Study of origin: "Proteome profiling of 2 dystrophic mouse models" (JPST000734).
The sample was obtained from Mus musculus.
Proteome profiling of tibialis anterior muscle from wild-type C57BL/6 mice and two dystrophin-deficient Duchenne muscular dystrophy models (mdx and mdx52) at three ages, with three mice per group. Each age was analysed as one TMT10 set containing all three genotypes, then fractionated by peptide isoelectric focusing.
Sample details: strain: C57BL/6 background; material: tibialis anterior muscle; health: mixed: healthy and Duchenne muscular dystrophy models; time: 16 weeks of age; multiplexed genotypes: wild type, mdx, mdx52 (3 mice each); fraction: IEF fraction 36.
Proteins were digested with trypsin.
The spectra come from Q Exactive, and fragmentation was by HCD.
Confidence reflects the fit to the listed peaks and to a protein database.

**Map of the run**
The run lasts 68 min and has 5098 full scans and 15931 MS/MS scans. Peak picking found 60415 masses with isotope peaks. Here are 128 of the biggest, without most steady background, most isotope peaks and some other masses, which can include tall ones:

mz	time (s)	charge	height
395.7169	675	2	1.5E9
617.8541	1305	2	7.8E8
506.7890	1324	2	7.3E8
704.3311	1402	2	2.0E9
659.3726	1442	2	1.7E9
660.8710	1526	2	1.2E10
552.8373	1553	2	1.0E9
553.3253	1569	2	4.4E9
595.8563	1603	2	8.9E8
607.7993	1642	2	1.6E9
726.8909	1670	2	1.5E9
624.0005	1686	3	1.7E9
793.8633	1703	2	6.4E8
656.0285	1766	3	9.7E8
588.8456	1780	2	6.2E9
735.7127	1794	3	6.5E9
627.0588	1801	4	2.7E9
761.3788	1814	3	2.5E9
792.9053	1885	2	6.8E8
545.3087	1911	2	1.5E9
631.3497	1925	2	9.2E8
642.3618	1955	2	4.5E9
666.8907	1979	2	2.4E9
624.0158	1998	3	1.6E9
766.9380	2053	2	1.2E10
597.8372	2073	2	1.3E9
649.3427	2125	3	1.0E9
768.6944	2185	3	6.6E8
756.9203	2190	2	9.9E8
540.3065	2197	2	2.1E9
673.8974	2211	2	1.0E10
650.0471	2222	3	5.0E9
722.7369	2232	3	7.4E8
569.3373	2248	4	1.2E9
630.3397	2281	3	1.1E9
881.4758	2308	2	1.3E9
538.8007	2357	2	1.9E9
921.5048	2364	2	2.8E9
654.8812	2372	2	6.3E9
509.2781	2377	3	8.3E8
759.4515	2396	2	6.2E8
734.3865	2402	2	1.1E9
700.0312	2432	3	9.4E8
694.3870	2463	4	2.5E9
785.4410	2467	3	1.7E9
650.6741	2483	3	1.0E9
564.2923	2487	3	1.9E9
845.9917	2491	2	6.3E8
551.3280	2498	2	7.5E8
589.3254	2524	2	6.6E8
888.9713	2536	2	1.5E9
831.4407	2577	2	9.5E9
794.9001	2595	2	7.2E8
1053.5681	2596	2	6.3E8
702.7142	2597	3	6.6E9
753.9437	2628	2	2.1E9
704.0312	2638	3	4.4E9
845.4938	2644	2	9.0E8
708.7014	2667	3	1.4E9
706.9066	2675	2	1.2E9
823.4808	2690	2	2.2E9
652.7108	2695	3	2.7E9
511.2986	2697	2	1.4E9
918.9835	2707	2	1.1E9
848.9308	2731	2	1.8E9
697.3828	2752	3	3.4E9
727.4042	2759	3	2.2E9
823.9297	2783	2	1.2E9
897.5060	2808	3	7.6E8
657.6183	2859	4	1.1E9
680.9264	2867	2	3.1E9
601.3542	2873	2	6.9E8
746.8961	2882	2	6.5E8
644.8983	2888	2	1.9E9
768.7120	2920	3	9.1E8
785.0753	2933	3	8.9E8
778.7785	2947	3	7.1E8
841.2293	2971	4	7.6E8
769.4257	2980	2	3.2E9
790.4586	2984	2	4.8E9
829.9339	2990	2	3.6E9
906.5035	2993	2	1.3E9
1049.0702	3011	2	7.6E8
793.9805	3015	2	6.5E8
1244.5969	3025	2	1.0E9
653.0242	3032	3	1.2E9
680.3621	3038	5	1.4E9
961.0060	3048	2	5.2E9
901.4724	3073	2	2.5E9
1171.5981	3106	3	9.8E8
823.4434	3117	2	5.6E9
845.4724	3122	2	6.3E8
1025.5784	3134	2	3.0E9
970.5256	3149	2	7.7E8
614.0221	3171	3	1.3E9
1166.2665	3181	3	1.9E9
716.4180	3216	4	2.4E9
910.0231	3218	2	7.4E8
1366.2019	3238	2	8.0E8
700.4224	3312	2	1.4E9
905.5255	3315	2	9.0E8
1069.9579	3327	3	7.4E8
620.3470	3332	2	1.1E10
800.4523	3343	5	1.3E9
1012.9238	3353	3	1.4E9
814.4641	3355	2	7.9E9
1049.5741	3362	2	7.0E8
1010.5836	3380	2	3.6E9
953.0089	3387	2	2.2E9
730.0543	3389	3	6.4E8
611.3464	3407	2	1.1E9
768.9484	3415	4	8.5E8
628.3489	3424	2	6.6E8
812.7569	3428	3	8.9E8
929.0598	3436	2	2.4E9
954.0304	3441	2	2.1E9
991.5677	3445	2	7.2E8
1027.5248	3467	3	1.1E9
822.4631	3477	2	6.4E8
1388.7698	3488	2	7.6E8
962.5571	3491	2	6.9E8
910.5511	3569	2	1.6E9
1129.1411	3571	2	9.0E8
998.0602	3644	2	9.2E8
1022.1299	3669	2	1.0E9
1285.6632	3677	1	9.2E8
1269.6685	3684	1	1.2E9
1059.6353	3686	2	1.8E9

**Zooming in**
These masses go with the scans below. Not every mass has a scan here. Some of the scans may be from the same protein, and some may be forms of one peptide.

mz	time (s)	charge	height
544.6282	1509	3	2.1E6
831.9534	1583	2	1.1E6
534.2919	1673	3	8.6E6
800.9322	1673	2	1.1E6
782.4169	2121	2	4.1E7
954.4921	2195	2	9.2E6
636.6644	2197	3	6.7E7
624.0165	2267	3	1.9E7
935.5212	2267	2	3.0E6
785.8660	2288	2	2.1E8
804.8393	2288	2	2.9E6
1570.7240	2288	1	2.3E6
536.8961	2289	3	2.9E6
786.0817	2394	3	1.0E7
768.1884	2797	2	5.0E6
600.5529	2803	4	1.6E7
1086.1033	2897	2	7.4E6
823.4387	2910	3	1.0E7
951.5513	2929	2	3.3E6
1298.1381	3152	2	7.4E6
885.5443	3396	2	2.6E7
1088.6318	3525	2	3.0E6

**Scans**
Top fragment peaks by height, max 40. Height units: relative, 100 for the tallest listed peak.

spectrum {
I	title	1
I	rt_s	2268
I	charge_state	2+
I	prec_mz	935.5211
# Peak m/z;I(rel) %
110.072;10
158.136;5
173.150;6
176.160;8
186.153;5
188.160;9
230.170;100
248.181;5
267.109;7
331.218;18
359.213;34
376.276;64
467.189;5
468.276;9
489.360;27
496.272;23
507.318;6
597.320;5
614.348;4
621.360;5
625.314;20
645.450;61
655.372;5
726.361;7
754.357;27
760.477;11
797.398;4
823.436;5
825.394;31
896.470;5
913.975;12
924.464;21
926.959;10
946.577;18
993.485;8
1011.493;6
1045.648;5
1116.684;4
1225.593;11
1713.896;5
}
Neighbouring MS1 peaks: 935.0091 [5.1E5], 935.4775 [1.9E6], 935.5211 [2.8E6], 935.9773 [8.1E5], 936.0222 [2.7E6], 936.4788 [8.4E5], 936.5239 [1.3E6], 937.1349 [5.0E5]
Putative IDs:
  [TMT6plex]-EHEEAVSVDGVLK[TMT6plex], probability 99%
From: S-methyl-5'-thioadenosine phosphorylase (Mtap, Q9CQ65)
Annotation: 376.276 y1, 489.360 y2, 645.450 y4, 760.477 y5, 946.577 y7, 1045.648 y8, 1116.684 y9, 359.213 b1, 496.272 b2, 625.314 b3, 754.357 b4, 825.394 b5, 924.464 b6, 1011.493 b7, 1225.593 b9, 993.485 b7-H2O, 331.218 a1, 468.276 a2, 597.320 a3, 726.361 a4, 797.398 a5, 896.470 a6, 267.109 internal-HE, 467.189 internal-HEEA, 110.072 imm. H, 230.170 whole tag

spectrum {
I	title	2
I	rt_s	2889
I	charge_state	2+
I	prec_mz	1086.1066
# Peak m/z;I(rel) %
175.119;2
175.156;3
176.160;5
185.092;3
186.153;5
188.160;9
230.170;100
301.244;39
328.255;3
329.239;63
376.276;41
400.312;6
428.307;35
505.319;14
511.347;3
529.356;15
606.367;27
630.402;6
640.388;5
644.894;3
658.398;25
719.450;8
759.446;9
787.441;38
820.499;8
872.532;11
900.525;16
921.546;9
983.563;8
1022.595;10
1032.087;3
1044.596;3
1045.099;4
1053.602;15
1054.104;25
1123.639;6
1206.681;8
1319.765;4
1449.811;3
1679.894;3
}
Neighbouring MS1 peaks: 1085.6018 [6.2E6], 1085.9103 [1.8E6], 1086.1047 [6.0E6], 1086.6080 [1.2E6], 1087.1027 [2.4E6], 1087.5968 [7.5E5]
Putative IDs:
  [TMT6plex]-VVTEEIM[Oxidation]TTTTITEK[TMT6plex] at M+1, probability 99%
From: Ankyrin-3 (Ank3, G5E8K5)
Annotation: 376.276 y1, 505.319 y2, 606.367 y3, 719.450 y4, 820.499 y5, 921.546 y6, 1022.595 y7, 1123.639 y8, 329.239 b1, 428.307 b2, 529.356 b3, 658.398 b4, 787.441 b5, 900.525 b6, 1206.681 y9-CH4SO, 1319.765 y10-CH4SO, 511.347 b3-H2O, 640.388 b4-H2O, 983.563 b7-CH4SO, 301.244 a1, 400.312 a2, 630.402 a4, 759.446 a5, 872.532 a6, 1053.602 precursor-CH4SO++, 230.170 whole tag, 1054.104 precursor-CH4SO++ iso1

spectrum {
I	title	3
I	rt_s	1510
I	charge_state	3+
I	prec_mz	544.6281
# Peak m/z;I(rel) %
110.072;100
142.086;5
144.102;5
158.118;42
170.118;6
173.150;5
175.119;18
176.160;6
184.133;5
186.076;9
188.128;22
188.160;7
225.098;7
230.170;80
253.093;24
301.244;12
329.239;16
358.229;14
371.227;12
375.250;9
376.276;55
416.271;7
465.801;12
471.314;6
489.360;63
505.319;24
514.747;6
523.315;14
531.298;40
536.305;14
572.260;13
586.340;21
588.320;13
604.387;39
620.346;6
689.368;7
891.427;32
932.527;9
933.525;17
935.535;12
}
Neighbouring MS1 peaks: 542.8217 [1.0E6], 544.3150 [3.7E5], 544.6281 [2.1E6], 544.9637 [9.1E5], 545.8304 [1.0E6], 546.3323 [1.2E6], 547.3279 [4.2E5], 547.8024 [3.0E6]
Putative IDs:
  [TMT6plex]-VSDGTSDHDLK[TMT6plex], probability 99%
From: FAST kinase domain-containing protein 2, mitochondrial (Fastkd2, Q922E6)
Annotation: 376.276 y1, 489.360 y2, 604.387 y3, 371.227 y4++, 329.239 b1, 416.271 b2, 531.298 b3, 588.320 b4, 689.368 b5, 891.427 b7, 514.747 b8++, 572.260 b9++, 301.244 a1, 225.098 internal-DH-CO, 253.093 internal-DH, 110.072 imm. H, 230.170 whole tag

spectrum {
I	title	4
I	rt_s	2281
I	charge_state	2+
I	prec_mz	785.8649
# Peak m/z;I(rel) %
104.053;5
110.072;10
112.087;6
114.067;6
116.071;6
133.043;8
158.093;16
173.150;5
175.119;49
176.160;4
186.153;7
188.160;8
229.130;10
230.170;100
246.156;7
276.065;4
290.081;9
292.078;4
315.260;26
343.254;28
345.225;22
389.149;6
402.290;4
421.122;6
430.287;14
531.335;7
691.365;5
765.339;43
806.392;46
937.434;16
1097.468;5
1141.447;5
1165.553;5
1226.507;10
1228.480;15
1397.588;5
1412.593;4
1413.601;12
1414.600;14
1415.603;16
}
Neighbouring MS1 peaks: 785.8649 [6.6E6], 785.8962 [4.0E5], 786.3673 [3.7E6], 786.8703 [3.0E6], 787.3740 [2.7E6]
Putative IDs:
  [TMT6plex]-LSTC[Carbamidomethyl]DMC[Carbamidomethyl]EVAR, probability 99%
From: AMP deaminase 1 (Ampd1, Q3V1D3)
Annotation: 175.119 y1, 246.156 y2, 345.225 y3, 765.339 y6, 1141.447 y9, 1228.480 y10, 343.254 b1, 430.287 b2, 531.335 b3, 691.365 b4, 806.392 b5, 937.434 b6, 1097.468 b7, 1226.507 b8, 158.093 y1-NH3, 229.130 y2-NH3, 315.260 a1, 402.290 a2, 276.065 internal-C[Carbamidomethyl]D, 290.081 internal-C[Carbamidomethyl]E, 292.078 internal-MC[Carbamidomethyl], 389.149 internal-C[Carbamidomethyl]EV, 421.122 internal-MC[Carbamidomethyl]E, 104.053 imm. M, 112.087 imm. R-NH3, 133.043 imm. C(cam), 230.170 whole tag

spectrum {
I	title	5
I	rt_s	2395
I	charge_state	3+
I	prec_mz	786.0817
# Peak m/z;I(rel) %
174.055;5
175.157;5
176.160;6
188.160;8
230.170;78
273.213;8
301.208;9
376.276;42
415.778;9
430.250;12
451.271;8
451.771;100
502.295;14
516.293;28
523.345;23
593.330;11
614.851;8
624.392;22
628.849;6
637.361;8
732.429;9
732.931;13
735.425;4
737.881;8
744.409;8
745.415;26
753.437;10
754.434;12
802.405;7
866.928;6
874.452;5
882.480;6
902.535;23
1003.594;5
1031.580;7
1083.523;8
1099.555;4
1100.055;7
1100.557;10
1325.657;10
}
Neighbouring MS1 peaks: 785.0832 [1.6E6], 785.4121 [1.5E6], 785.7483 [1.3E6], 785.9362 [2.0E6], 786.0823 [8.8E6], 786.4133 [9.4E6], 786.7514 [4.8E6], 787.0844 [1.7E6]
Putative IDs:
  [TMT6plex]-AEK[TMT6plex]DEPGAW[Dioxidation]EETFK[TMT6plex], probability 90%
From: Neutral alpha-glucosidase AB (Ganab, Q8BHN3)
Annotation: 376.276 y1, 523.345 y2, 624.392 y3, 753.437 y4, 882.480 y5, 1100.557 y6, 1325.657 y9, 301.208 b1, 430.250 b2, 902.535 b4, 451.771 b4++, 1031.580 b5, 516.293 b5++, 593.330 b7++, 628.849 b8++, 737.881 b9++, 802.405 b10++, 866.928 b11++, 735.425 y4-H2O, 1083.523 y6-NH3, 273.213 a1, 230.170 whole tag

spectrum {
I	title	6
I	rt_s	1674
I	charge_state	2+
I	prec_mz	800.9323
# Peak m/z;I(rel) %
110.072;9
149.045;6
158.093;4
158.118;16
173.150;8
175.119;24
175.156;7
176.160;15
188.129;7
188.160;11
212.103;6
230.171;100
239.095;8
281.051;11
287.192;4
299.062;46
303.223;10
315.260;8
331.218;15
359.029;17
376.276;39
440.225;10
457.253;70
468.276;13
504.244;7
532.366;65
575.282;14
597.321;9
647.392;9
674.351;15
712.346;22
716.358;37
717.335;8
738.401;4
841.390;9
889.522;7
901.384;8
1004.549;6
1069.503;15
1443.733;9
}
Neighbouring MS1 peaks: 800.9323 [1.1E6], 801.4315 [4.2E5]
Putative IDs:
  [TMT6plex]-THEDELDGVK[TMT6plex], probability 99%
From: Cell cycle progression protein 1 (Ccpg1, Q640L3)
Annotation: 376.276 y1, 532.366 y3, 647.392 y4, 889.522 y6, 1004.549 y7, 331.218 b1, 468.276 b2, 597.321 b3, 712.346 b4, 841.390 b5, 1069.503 b7, 303.223 a1, 110.072 imm. H, 230.171 whole tag

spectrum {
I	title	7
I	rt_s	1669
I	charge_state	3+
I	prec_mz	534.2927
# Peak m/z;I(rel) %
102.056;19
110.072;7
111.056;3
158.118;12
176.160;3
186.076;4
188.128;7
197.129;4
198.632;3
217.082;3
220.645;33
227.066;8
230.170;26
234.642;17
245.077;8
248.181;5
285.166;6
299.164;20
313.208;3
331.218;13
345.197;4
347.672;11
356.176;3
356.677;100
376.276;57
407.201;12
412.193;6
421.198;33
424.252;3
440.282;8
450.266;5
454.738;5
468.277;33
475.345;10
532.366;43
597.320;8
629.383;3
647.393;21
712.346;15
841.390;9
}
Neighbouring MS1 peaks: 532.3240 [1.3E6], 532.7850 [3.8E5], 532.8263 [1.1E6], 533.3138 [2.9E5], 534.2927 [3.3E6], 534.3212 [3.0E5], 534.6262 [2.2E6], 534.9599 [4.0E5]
The same neutral mass as scan 6, in a different charge state and at about the same time. The peaks in common include scan 6's b1, b2, b3, b4, b5, y1, y3 and y4.
Putative IDs:
  [TMT6plex]-THEDELDGVK[TMT6plex], probability 99%
From: Cell cycle progression protein 1 (Ccpg1, Q640L3)
Annotation: 376.276 y1, 475.345 y2, 532.366 y3, 647.393 y4, 331.218 b1, 468.277 b2, 234.642 b2++, 597.320 b3, 299.164 b3++, 712.346 b4, 356.677 b4++, 841.390 b5, 421.198 b5++, 629.383 y4-H2O, 450.266 b2-H2O, 347.672 b4-H2O++, 412.193 b5-H2O++, 440.282 a2, 217.082 internal-ED-CO, 227.066 internal-ED-H2O, 245.077 internal-ED, 102.056 imm. E, 110.072 imm. H, 230.170 whole tag

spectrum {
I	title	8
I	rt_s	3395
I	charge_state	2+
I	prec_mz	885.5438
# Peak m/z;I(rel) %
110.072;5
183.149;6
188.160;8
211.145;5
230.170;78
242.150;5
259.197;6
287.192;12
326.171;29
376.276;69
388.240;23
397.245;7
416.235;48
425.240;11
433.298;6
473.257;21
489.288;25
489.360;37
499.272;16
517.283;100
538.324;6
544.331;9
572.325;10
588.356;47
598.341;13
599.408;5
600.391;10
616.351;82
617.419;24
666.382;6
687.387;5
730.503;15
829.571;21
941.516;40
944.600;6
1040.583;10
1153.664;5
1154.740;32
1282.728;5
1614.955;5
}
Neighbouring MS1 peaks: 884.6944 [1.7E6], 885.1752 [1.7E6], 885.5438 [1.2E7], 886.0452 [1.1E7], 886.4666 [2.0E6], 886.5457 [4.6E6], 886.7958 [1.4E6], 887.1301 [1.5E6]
Putative IDs:
  [TMT6plex]-GETVPLDVLQIK[TMT6plex], probability 99%
From: Acylglycerol kinase, mitochondrial (Agk, Q9ESW4)
Annotation: 376.276 y1, 489.360 y2, 617.419 y3, 730.503 y4, 829.571 y5, 944.600 y6, 1154.740 y8, 287.192 b1, 416.235 b2, 517.283 b3, 616.351 b4, 941.516 b7, 1040.583 b8, 1153.664 b9, 599.408 y3-H2O, 600.391 y3-NH3, 499.272 b3-H2O, 598.341 b4-H2O, 259.197 a1, 388.240 a2, 489.288 a3, 588.356 a4, 183.149 internal-PL-CO, 211.145 internal-PL, 242.150 internal-LQ, 326.171 internal-PLD, 425.240 internal-VPLD, 538.324 internal-PLDVL, 666.382 internal-PLDVLQ, 230.170 whole tag

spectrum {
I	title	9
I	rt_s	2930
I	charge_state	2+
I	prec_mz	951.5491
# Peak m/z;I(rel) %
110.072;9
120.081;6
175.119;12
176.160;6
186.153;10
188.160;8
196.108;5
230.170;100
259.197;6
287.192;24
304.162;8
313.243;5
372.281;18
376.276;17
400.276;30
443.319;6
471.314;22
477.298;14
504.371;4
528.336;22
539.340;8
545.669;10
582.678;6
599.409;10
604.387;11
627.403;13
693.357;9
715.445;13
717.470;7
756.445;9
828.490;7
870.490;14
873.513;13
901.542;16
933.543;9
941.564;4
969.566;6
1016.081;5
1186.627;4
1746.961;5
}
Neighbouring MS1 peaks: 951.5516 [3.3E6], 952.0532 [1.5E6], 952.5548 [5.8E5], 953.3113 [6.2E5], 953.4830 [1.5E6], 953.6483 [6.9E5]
Putative IDs:
  [TMT6plex]-GLAGVENVSELK[Succinyl]K[TMT6plex], probability 90%
From: Glycogen phosphorylase, muscle form (Pygm, Q9WUB3)
Annotation: 376.276 y1, 604.387 y2, 717.470 y3, 933.543 y5, 287.192 b1, 400.276 b2, 471.314 b3, 528.336 b4, 627.403 b5, 756.445 b6, 870.490 b7, 969.566 b8, 259.197 a1, 372.281 a2, 443.319 a3, 599.409 a5, 941.564 a8, 230.170 whole tag

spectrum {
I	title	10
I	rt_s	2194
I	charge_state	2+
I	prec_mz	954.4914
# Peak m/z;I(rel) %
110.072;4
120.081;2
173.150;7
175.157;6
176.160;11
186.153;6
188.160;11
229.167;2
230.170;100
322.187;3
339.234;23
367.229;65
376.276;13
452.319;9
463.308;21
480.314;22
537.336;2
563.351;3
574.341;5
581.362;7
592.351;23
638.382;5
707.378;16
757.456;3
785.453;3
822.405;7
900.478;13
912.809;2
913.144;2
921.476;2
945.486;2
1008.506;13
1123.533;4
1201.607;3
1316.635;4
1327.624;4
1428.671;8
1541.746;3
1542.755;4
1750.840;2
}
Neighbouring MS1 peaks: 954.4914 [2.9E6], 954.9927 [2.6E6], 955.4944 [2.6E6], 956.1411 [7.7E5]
Putative IDs:
  [TMT6plex]-HITGFDSVDDESK[TMT6plex], probability 99%
From: AMP deaminase 1 (Ampd1, Q3V1D3)
Annotation: 376.276 y1, 463.308 y2, 592.351 y3, 707.378 y4, 822.405 y5, 921.476 y6, 1008.506 y7, 1123.533 y8, 1327.624 y10, 1428.671 y11, 1541.746 y12, 367.229 b1, 480.314 b2, 581.362 b3, 638.382 b4, 785.453 b5, 900.478 b6, 1201.607 b9, 1316.635 b10, 574.341 y3-H2O, 563.351 b3-H2O, 339.234 a1, 452.319 a2, 757.456 a5, 945.486 precursor-H2O++, 110.072 imm. H, 120.081 imm. F, 230.170 whole tag, 1542.755 y12 iso1

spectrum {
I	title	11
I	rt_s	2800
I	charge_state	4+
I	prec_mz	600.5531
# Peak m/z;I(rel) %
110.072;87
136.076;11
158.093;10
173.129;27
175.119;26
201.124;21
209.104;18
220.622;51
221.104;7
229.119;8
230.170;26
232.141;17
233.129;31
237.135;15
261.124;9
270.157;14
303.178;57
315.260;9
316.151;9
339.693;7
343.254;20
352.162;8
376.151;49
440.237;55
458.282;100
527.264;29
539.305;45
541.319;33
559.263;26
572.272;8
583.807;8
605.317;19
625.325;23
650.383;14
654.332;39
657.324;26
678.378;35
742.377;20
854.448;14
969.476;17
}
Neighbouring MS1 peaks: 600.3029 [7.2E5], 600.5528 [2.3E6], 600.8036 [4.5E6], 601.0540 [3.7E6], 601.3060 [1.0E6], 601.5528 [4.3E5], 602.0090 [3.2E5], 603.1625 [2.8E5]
Putative IDs:
  [TMT6plex]-LN[Deamidated]M[Oxidation]HPYDLTVDSLDVHAGR, probability 99%
From: AMP deaminase 1 (Ampd1, Q3V1D3)
Annotation: 175.119 y1, 232.141 y2, 303.178 y3, 440.237 y4, 220.622 y4++, 539.305 y5, 270.157 y5++, 654.332 y6, 854.448 y8, 969.476 y9, 343.254 b1, 458.282 b2, 605.317 b3, 742.377 b4, 559.263 b7++, 158.093 y1-NH3, 541.319 b3-CH4SO, 678.378 b4-CH4SO, 657.324 b9-H2O++, 315.260 a1, 173.129 internal-TV-CO, 201.124 internal-TV, 209.104 internal-HA, 229.119 internal-DL, 233.129 internal-PY-CO, 237.135 internal-VH, 261.124 internal-PY, 316.151 internal-TVD, 352.162 internal-DVH, 376.151 internal-PYD, 110.072 imm. H, 136.076 imm. Y, 230.170 whole tag

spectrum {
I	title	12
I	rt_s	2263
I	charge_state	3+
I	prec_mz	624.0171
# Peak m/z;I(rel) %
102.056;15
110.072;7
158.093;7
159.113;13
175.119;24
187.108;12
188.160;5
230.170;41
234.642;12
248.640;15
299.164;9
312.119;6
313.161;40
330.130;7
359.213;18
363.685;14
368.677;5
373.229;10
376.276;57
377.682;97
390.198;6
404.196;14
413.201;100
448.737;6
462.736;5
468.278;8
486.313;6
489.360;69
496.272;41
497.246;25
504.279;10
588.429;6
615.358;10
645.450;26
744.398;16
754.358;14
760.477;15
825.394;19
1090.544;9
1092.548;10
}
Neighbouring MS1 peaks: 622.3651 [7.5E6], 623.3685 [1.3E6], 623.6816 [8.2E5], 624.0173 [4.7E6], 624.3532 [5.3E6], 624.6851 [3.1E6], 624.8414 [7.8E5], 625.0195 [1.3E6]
The same neutral mass as scan 1, in a different charge state and at about the same time. The peaks in common include scan 1's b1, b2, b4, b5, y1, y2, y4 and y5.
Putative IDs:
  [TMT6plex]-EHEEAVSVDGVLK[TMT6plex], probability 99%
From: S-methyl-5'-thioadenosine phosphorylase (Mtap, Q9CQ65)
Annotation: 376.276 y1, 489.360 y2, 588.429 y3, 645.450 y4, 760.477 y5, 359.213 b1, 496.272 b2, 248.640 b2++, 313.161 b3++, 754.358 b4, 377.682 b4++, 825.394 b5, 413.201 b5++, 462.736 b6++, 368.677 b4-H2O++, 404.196 b5-H2O++, 497.246 b7-H2O++, 1092.548 b8-H2O, 468.278 a2, 159.113 internal-VS-CO, 187.108 internal-VS, 312.119 internal-EEA-H2O, 330.130 internal-EEA, 102.056 imm. E, 110.072 imm. H, 230.170 whole tag

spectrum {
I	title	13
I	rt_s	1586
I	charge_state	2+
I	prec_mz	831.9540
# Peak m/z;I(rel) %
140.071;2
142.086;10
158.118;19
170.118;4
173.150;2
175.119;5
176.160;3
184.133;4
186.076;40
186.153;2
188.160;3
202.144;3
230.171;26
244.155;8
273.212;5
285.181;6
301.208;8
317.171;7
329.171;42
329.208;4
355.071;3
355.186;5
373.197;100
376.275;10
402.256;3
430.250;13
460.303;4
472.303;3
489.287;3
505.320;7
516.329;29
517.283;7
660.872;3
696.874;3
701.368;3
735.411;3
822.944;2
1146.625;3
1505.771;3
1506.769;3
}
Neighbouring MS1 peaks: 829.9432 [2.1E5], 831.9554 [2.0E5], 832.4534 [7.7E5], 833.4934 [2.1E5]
Putative IDs:
  [TMT6plex]-AESPSVQTEEK[TMT6plex], probability 99%
From: Cell cycle progression protein 1 (Ccpg1, Q640L3)
Annotation: 376.275 y1, 505.320 y2, 735.411 y4, 1146.625 y8, 301.208 b1, 430.250 b2, 517.283 b3, 701.368 b5, 273.212 a1, 402.256 a2, 489.287 a3, 822.944 precursor-H2O++, 230.171 whole tag

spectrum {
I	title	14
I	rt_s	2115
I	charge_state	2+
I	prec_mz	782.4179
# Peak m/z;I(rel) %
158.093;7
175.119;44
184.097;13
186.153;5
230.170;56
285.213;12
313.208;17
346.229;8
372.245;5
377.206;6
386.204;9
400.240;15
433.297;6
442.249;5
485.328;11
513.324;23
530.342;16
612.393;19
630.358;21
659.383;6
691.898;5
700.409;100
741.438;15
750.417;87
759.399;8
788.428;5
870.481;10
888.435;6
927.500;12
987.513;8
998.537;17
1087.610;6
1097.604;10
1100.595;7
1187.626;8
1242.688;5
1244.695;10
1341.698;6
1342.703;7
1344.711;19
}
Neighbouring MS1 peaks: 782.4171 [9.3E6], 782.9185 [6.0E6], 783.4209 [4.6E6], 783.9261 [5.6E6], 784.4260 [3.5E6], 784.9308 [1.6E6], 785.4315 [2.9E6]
Putative IDs:
  [TMT6plex]-M[Oxidation]SLVEEGAVK[Succinyl]R, probability 90%
From: Glycogen phosphorylase, muscle form (Pygm, Q9WUB3)
Annotation: 175.119 y1, 630.358 y5, 759.399 y6, 888.435 y7, 987.513 y8, 1100.595 y9, 1187.626 y10, 377.206 b1, 158.093 y1-NH3, 386.204 y2-NH3, 400.240 b2-CH4SO, 513.324 b3-CH4SO, 612.393 b4-CH4SO, 741.438 b5-CH4SO, 870.481 b6-CH4SO, 927.500 b7-CH4SO, 998.537 b8-CH4SO, 1097.604 b9-CH4SO, 750.417 precursor-CH4SO++, 230.170 whole tag

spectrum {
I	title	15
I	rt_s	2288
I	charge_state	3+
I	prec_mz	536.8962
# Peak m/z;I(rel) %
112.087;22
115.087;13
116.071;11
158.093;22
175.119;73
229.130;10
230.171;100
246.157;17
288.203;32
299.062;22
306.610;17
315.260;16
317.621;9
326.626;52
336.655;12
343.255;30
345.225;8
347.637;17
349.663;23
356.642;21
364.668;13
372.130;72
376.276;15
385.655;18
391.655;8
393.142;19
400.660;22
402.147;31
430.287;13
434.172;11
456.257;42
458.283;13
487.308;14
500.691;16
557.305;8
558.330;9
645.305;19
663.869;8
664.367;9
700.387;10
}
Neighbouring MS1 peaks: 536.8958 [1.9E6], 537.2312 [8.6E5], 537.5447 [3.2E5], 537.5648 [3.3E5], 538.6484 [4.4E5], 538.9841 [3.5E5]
Compared with scan 4, this peptide measures about 37.95 Da heavier. Recurring here: that scan's b1, b2, y1, y2 and y3.
Putative IDs:
  [TMT6plex]-LSTC[Carbamidomethyl]DMC[Carbamidomethyl]EVAR, carrying a calcium ion in place of two protons (+37.947 Da) at an undetermined site, probability 90%
From: AMP deaminase 1 (Ampd1, Q3V1D3)
Annotation: 175.119 y1, 246.157 y2, 345.225 y3, 402.147 y6++, 343.255 b1, 430.287 b2, 158.093 y1-NH3, 229.130 y2-NH3, 393.142 y6-H2O++, 315.260 a1, 112.087 imm. R-NH3, 230.171 whole tag

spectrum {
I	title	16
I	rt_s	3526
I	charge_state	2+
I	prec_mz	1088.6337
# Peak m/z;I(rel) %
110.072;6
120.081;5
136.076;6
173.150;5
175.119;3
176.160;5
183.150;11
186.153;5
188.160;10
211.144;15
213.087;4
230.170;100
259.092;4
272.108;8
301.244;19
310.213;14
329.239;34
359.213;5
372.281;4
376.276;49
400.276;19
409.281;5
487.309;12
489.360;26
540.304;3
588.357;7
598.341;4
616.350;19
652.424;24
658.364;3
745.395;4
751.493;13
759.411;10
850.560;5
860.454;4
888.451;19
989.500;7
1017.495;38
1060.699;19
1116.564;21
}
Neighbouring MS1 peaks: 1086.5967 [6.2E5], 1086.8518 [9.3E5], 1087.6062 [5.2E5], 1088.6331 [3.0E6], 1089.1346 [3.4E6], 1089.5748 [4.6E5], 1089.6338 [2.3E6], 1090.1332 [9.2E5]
Putative IDs:
  [TMT6plex]-VASEE[Methyl]EEVPLVVYLK[TMT6plex], probability 45%
  [TMT6plex]-VASEEE[Methyl]EVPLVVYLK[TMT6plex], probability 45%
From: Synaptopodin (Synpo, Q8CC35)
Annotation (best match): 376.276 y1, 489.360 y2, 652.424 y3, 751.493 y4, 850.560 y5, 1060.699 y7, 329.239 b1, 400.276 b2, 487.309 b3, 616.350 b4, 759.411 b5, 888.451 b6, 1017.495 b7, 1116.564 b8, 598.341 b4-H2O, 301.244 a1, 372.281 a2, 588.357 a4, 860.454 a6, 989.500 a7, 183.150 internal-PL-CO, 211.144 internal-PL, 259.092 internal-EE, 310.213 internal-VPL, 409.281 internal-VPLV, 136.076 imm. Y, 230.170 whole tag

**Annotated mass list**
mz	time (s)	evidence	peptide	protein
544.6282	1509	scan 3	[TMT6plex]-VSDGTSDHDLK[TMT6plex]	Fastkd2
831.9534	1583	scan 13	[TMT6plex]-AESPSVQTEEK[TMT6plex]	Ccpg1
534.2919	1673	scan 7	[TMT6plex]-THEDELDGVK[TMT6plex]	Ccpg1
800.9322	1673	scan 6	[TMT6plex]-THEDELDGVK[TMT6plex]	Ccpg1
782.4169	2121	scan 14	[TMT6plex]-M[Oxidation]SLVEEGAVK[Succinyl]R	Pygm
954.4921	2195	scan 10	[TMT6plex]-HITGFDSVDDESK[TMT6plex]	Ampd1
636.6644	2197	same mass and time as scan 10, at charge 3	[TMT6plex]-HITGFDSVDDESK[TMT6plex]	Ampd1
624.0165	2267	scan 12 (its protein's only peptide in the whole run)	[TMT6plex]-EHEEAVSVDGVLK[TMT6plex]	Mtap (rests on one peptide)
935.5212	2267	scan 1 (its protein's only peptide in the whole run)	[TMT6plex]-EHEEAVSVDGVLK[TMT6plex]	Mtap (rests on one peptide)
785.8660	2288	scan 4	[TMT6plex]-LSTC[Carbamidomethyl]DMC[Carbamidomethyl]EVAR	Ampd1
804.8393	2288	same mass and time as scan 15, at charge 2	[TMT6plex]-LSTC[Carbamidomethyl]DMC[Carbamidomethyl]EVAR and a calcium ion in place of two protons (+37.947 Da), position not fixed by the fragments	Ampd1
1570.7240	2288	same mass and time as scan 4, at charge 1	[TMT6plex]-LSTC[Carbamidomethyl]DMC[Carbamidomethyl]EVAR	Ampd1
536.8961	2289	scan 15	[TMT6plex]-LSTC[Carbamidomethyl]DMC[Carbamidomethyl]EVAR plus a calcium ion in place of two protons (+37.947 Da), site not determined	Ampd1
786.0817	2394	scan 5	[TMT6plex]-AEK[TMT6plex]DEPGAW[Dioxidation]EETFK[TMT6plex]	Ganab
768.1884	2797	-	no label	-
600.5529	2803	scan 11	[TMT6plex]-LN[Deamidated]M[Oxidation]HPYDLTVDSLDVHAGR	Ampd1
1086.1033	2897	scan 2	[TMT6plex]-VVTEEIM[Oxidation]TTTTITEK[TMT6plex] at M+1	Ank3
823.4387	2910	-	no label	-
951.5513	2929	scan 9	[TMT6plex]-GLAGVENVSELK[Succinyl]K[TMT6plex]	Pygm
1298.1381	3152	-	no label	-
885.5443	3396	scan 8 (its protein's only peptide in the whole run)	[TMT6plex]-GETVPLDVLQIK[TMT6plex]	Agk (rests on one peptide)
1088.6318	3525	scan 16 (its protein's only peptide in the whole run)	[TMT6plex]-VASEE[Methyl]EEVPLVVYLK[TMT6plex] (site uncertain)	Synpo (rests on one peptide)

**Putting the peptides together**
- Scans 4, 10, 11 and 15: 3 peptides of AMP deaminase 1 (Ampd1, Q3V1D3). These scans cover residues 346-364, 503-515 and 672-682 of its 745 residues.
- Scans 6, 7 and 13: 2 peptides of Cell cycle progression protein 1 (Ccpg1, Q640L3). These scans cover residues 249-258 and 411-421 of its 753 residues.
- Scans 9 and 14: 2 peptides of Glycogen phosphorylase, muscle form (Pygm, Q9WUB3). These scans cover residues 18-30 and 429-439 of its 842 residues.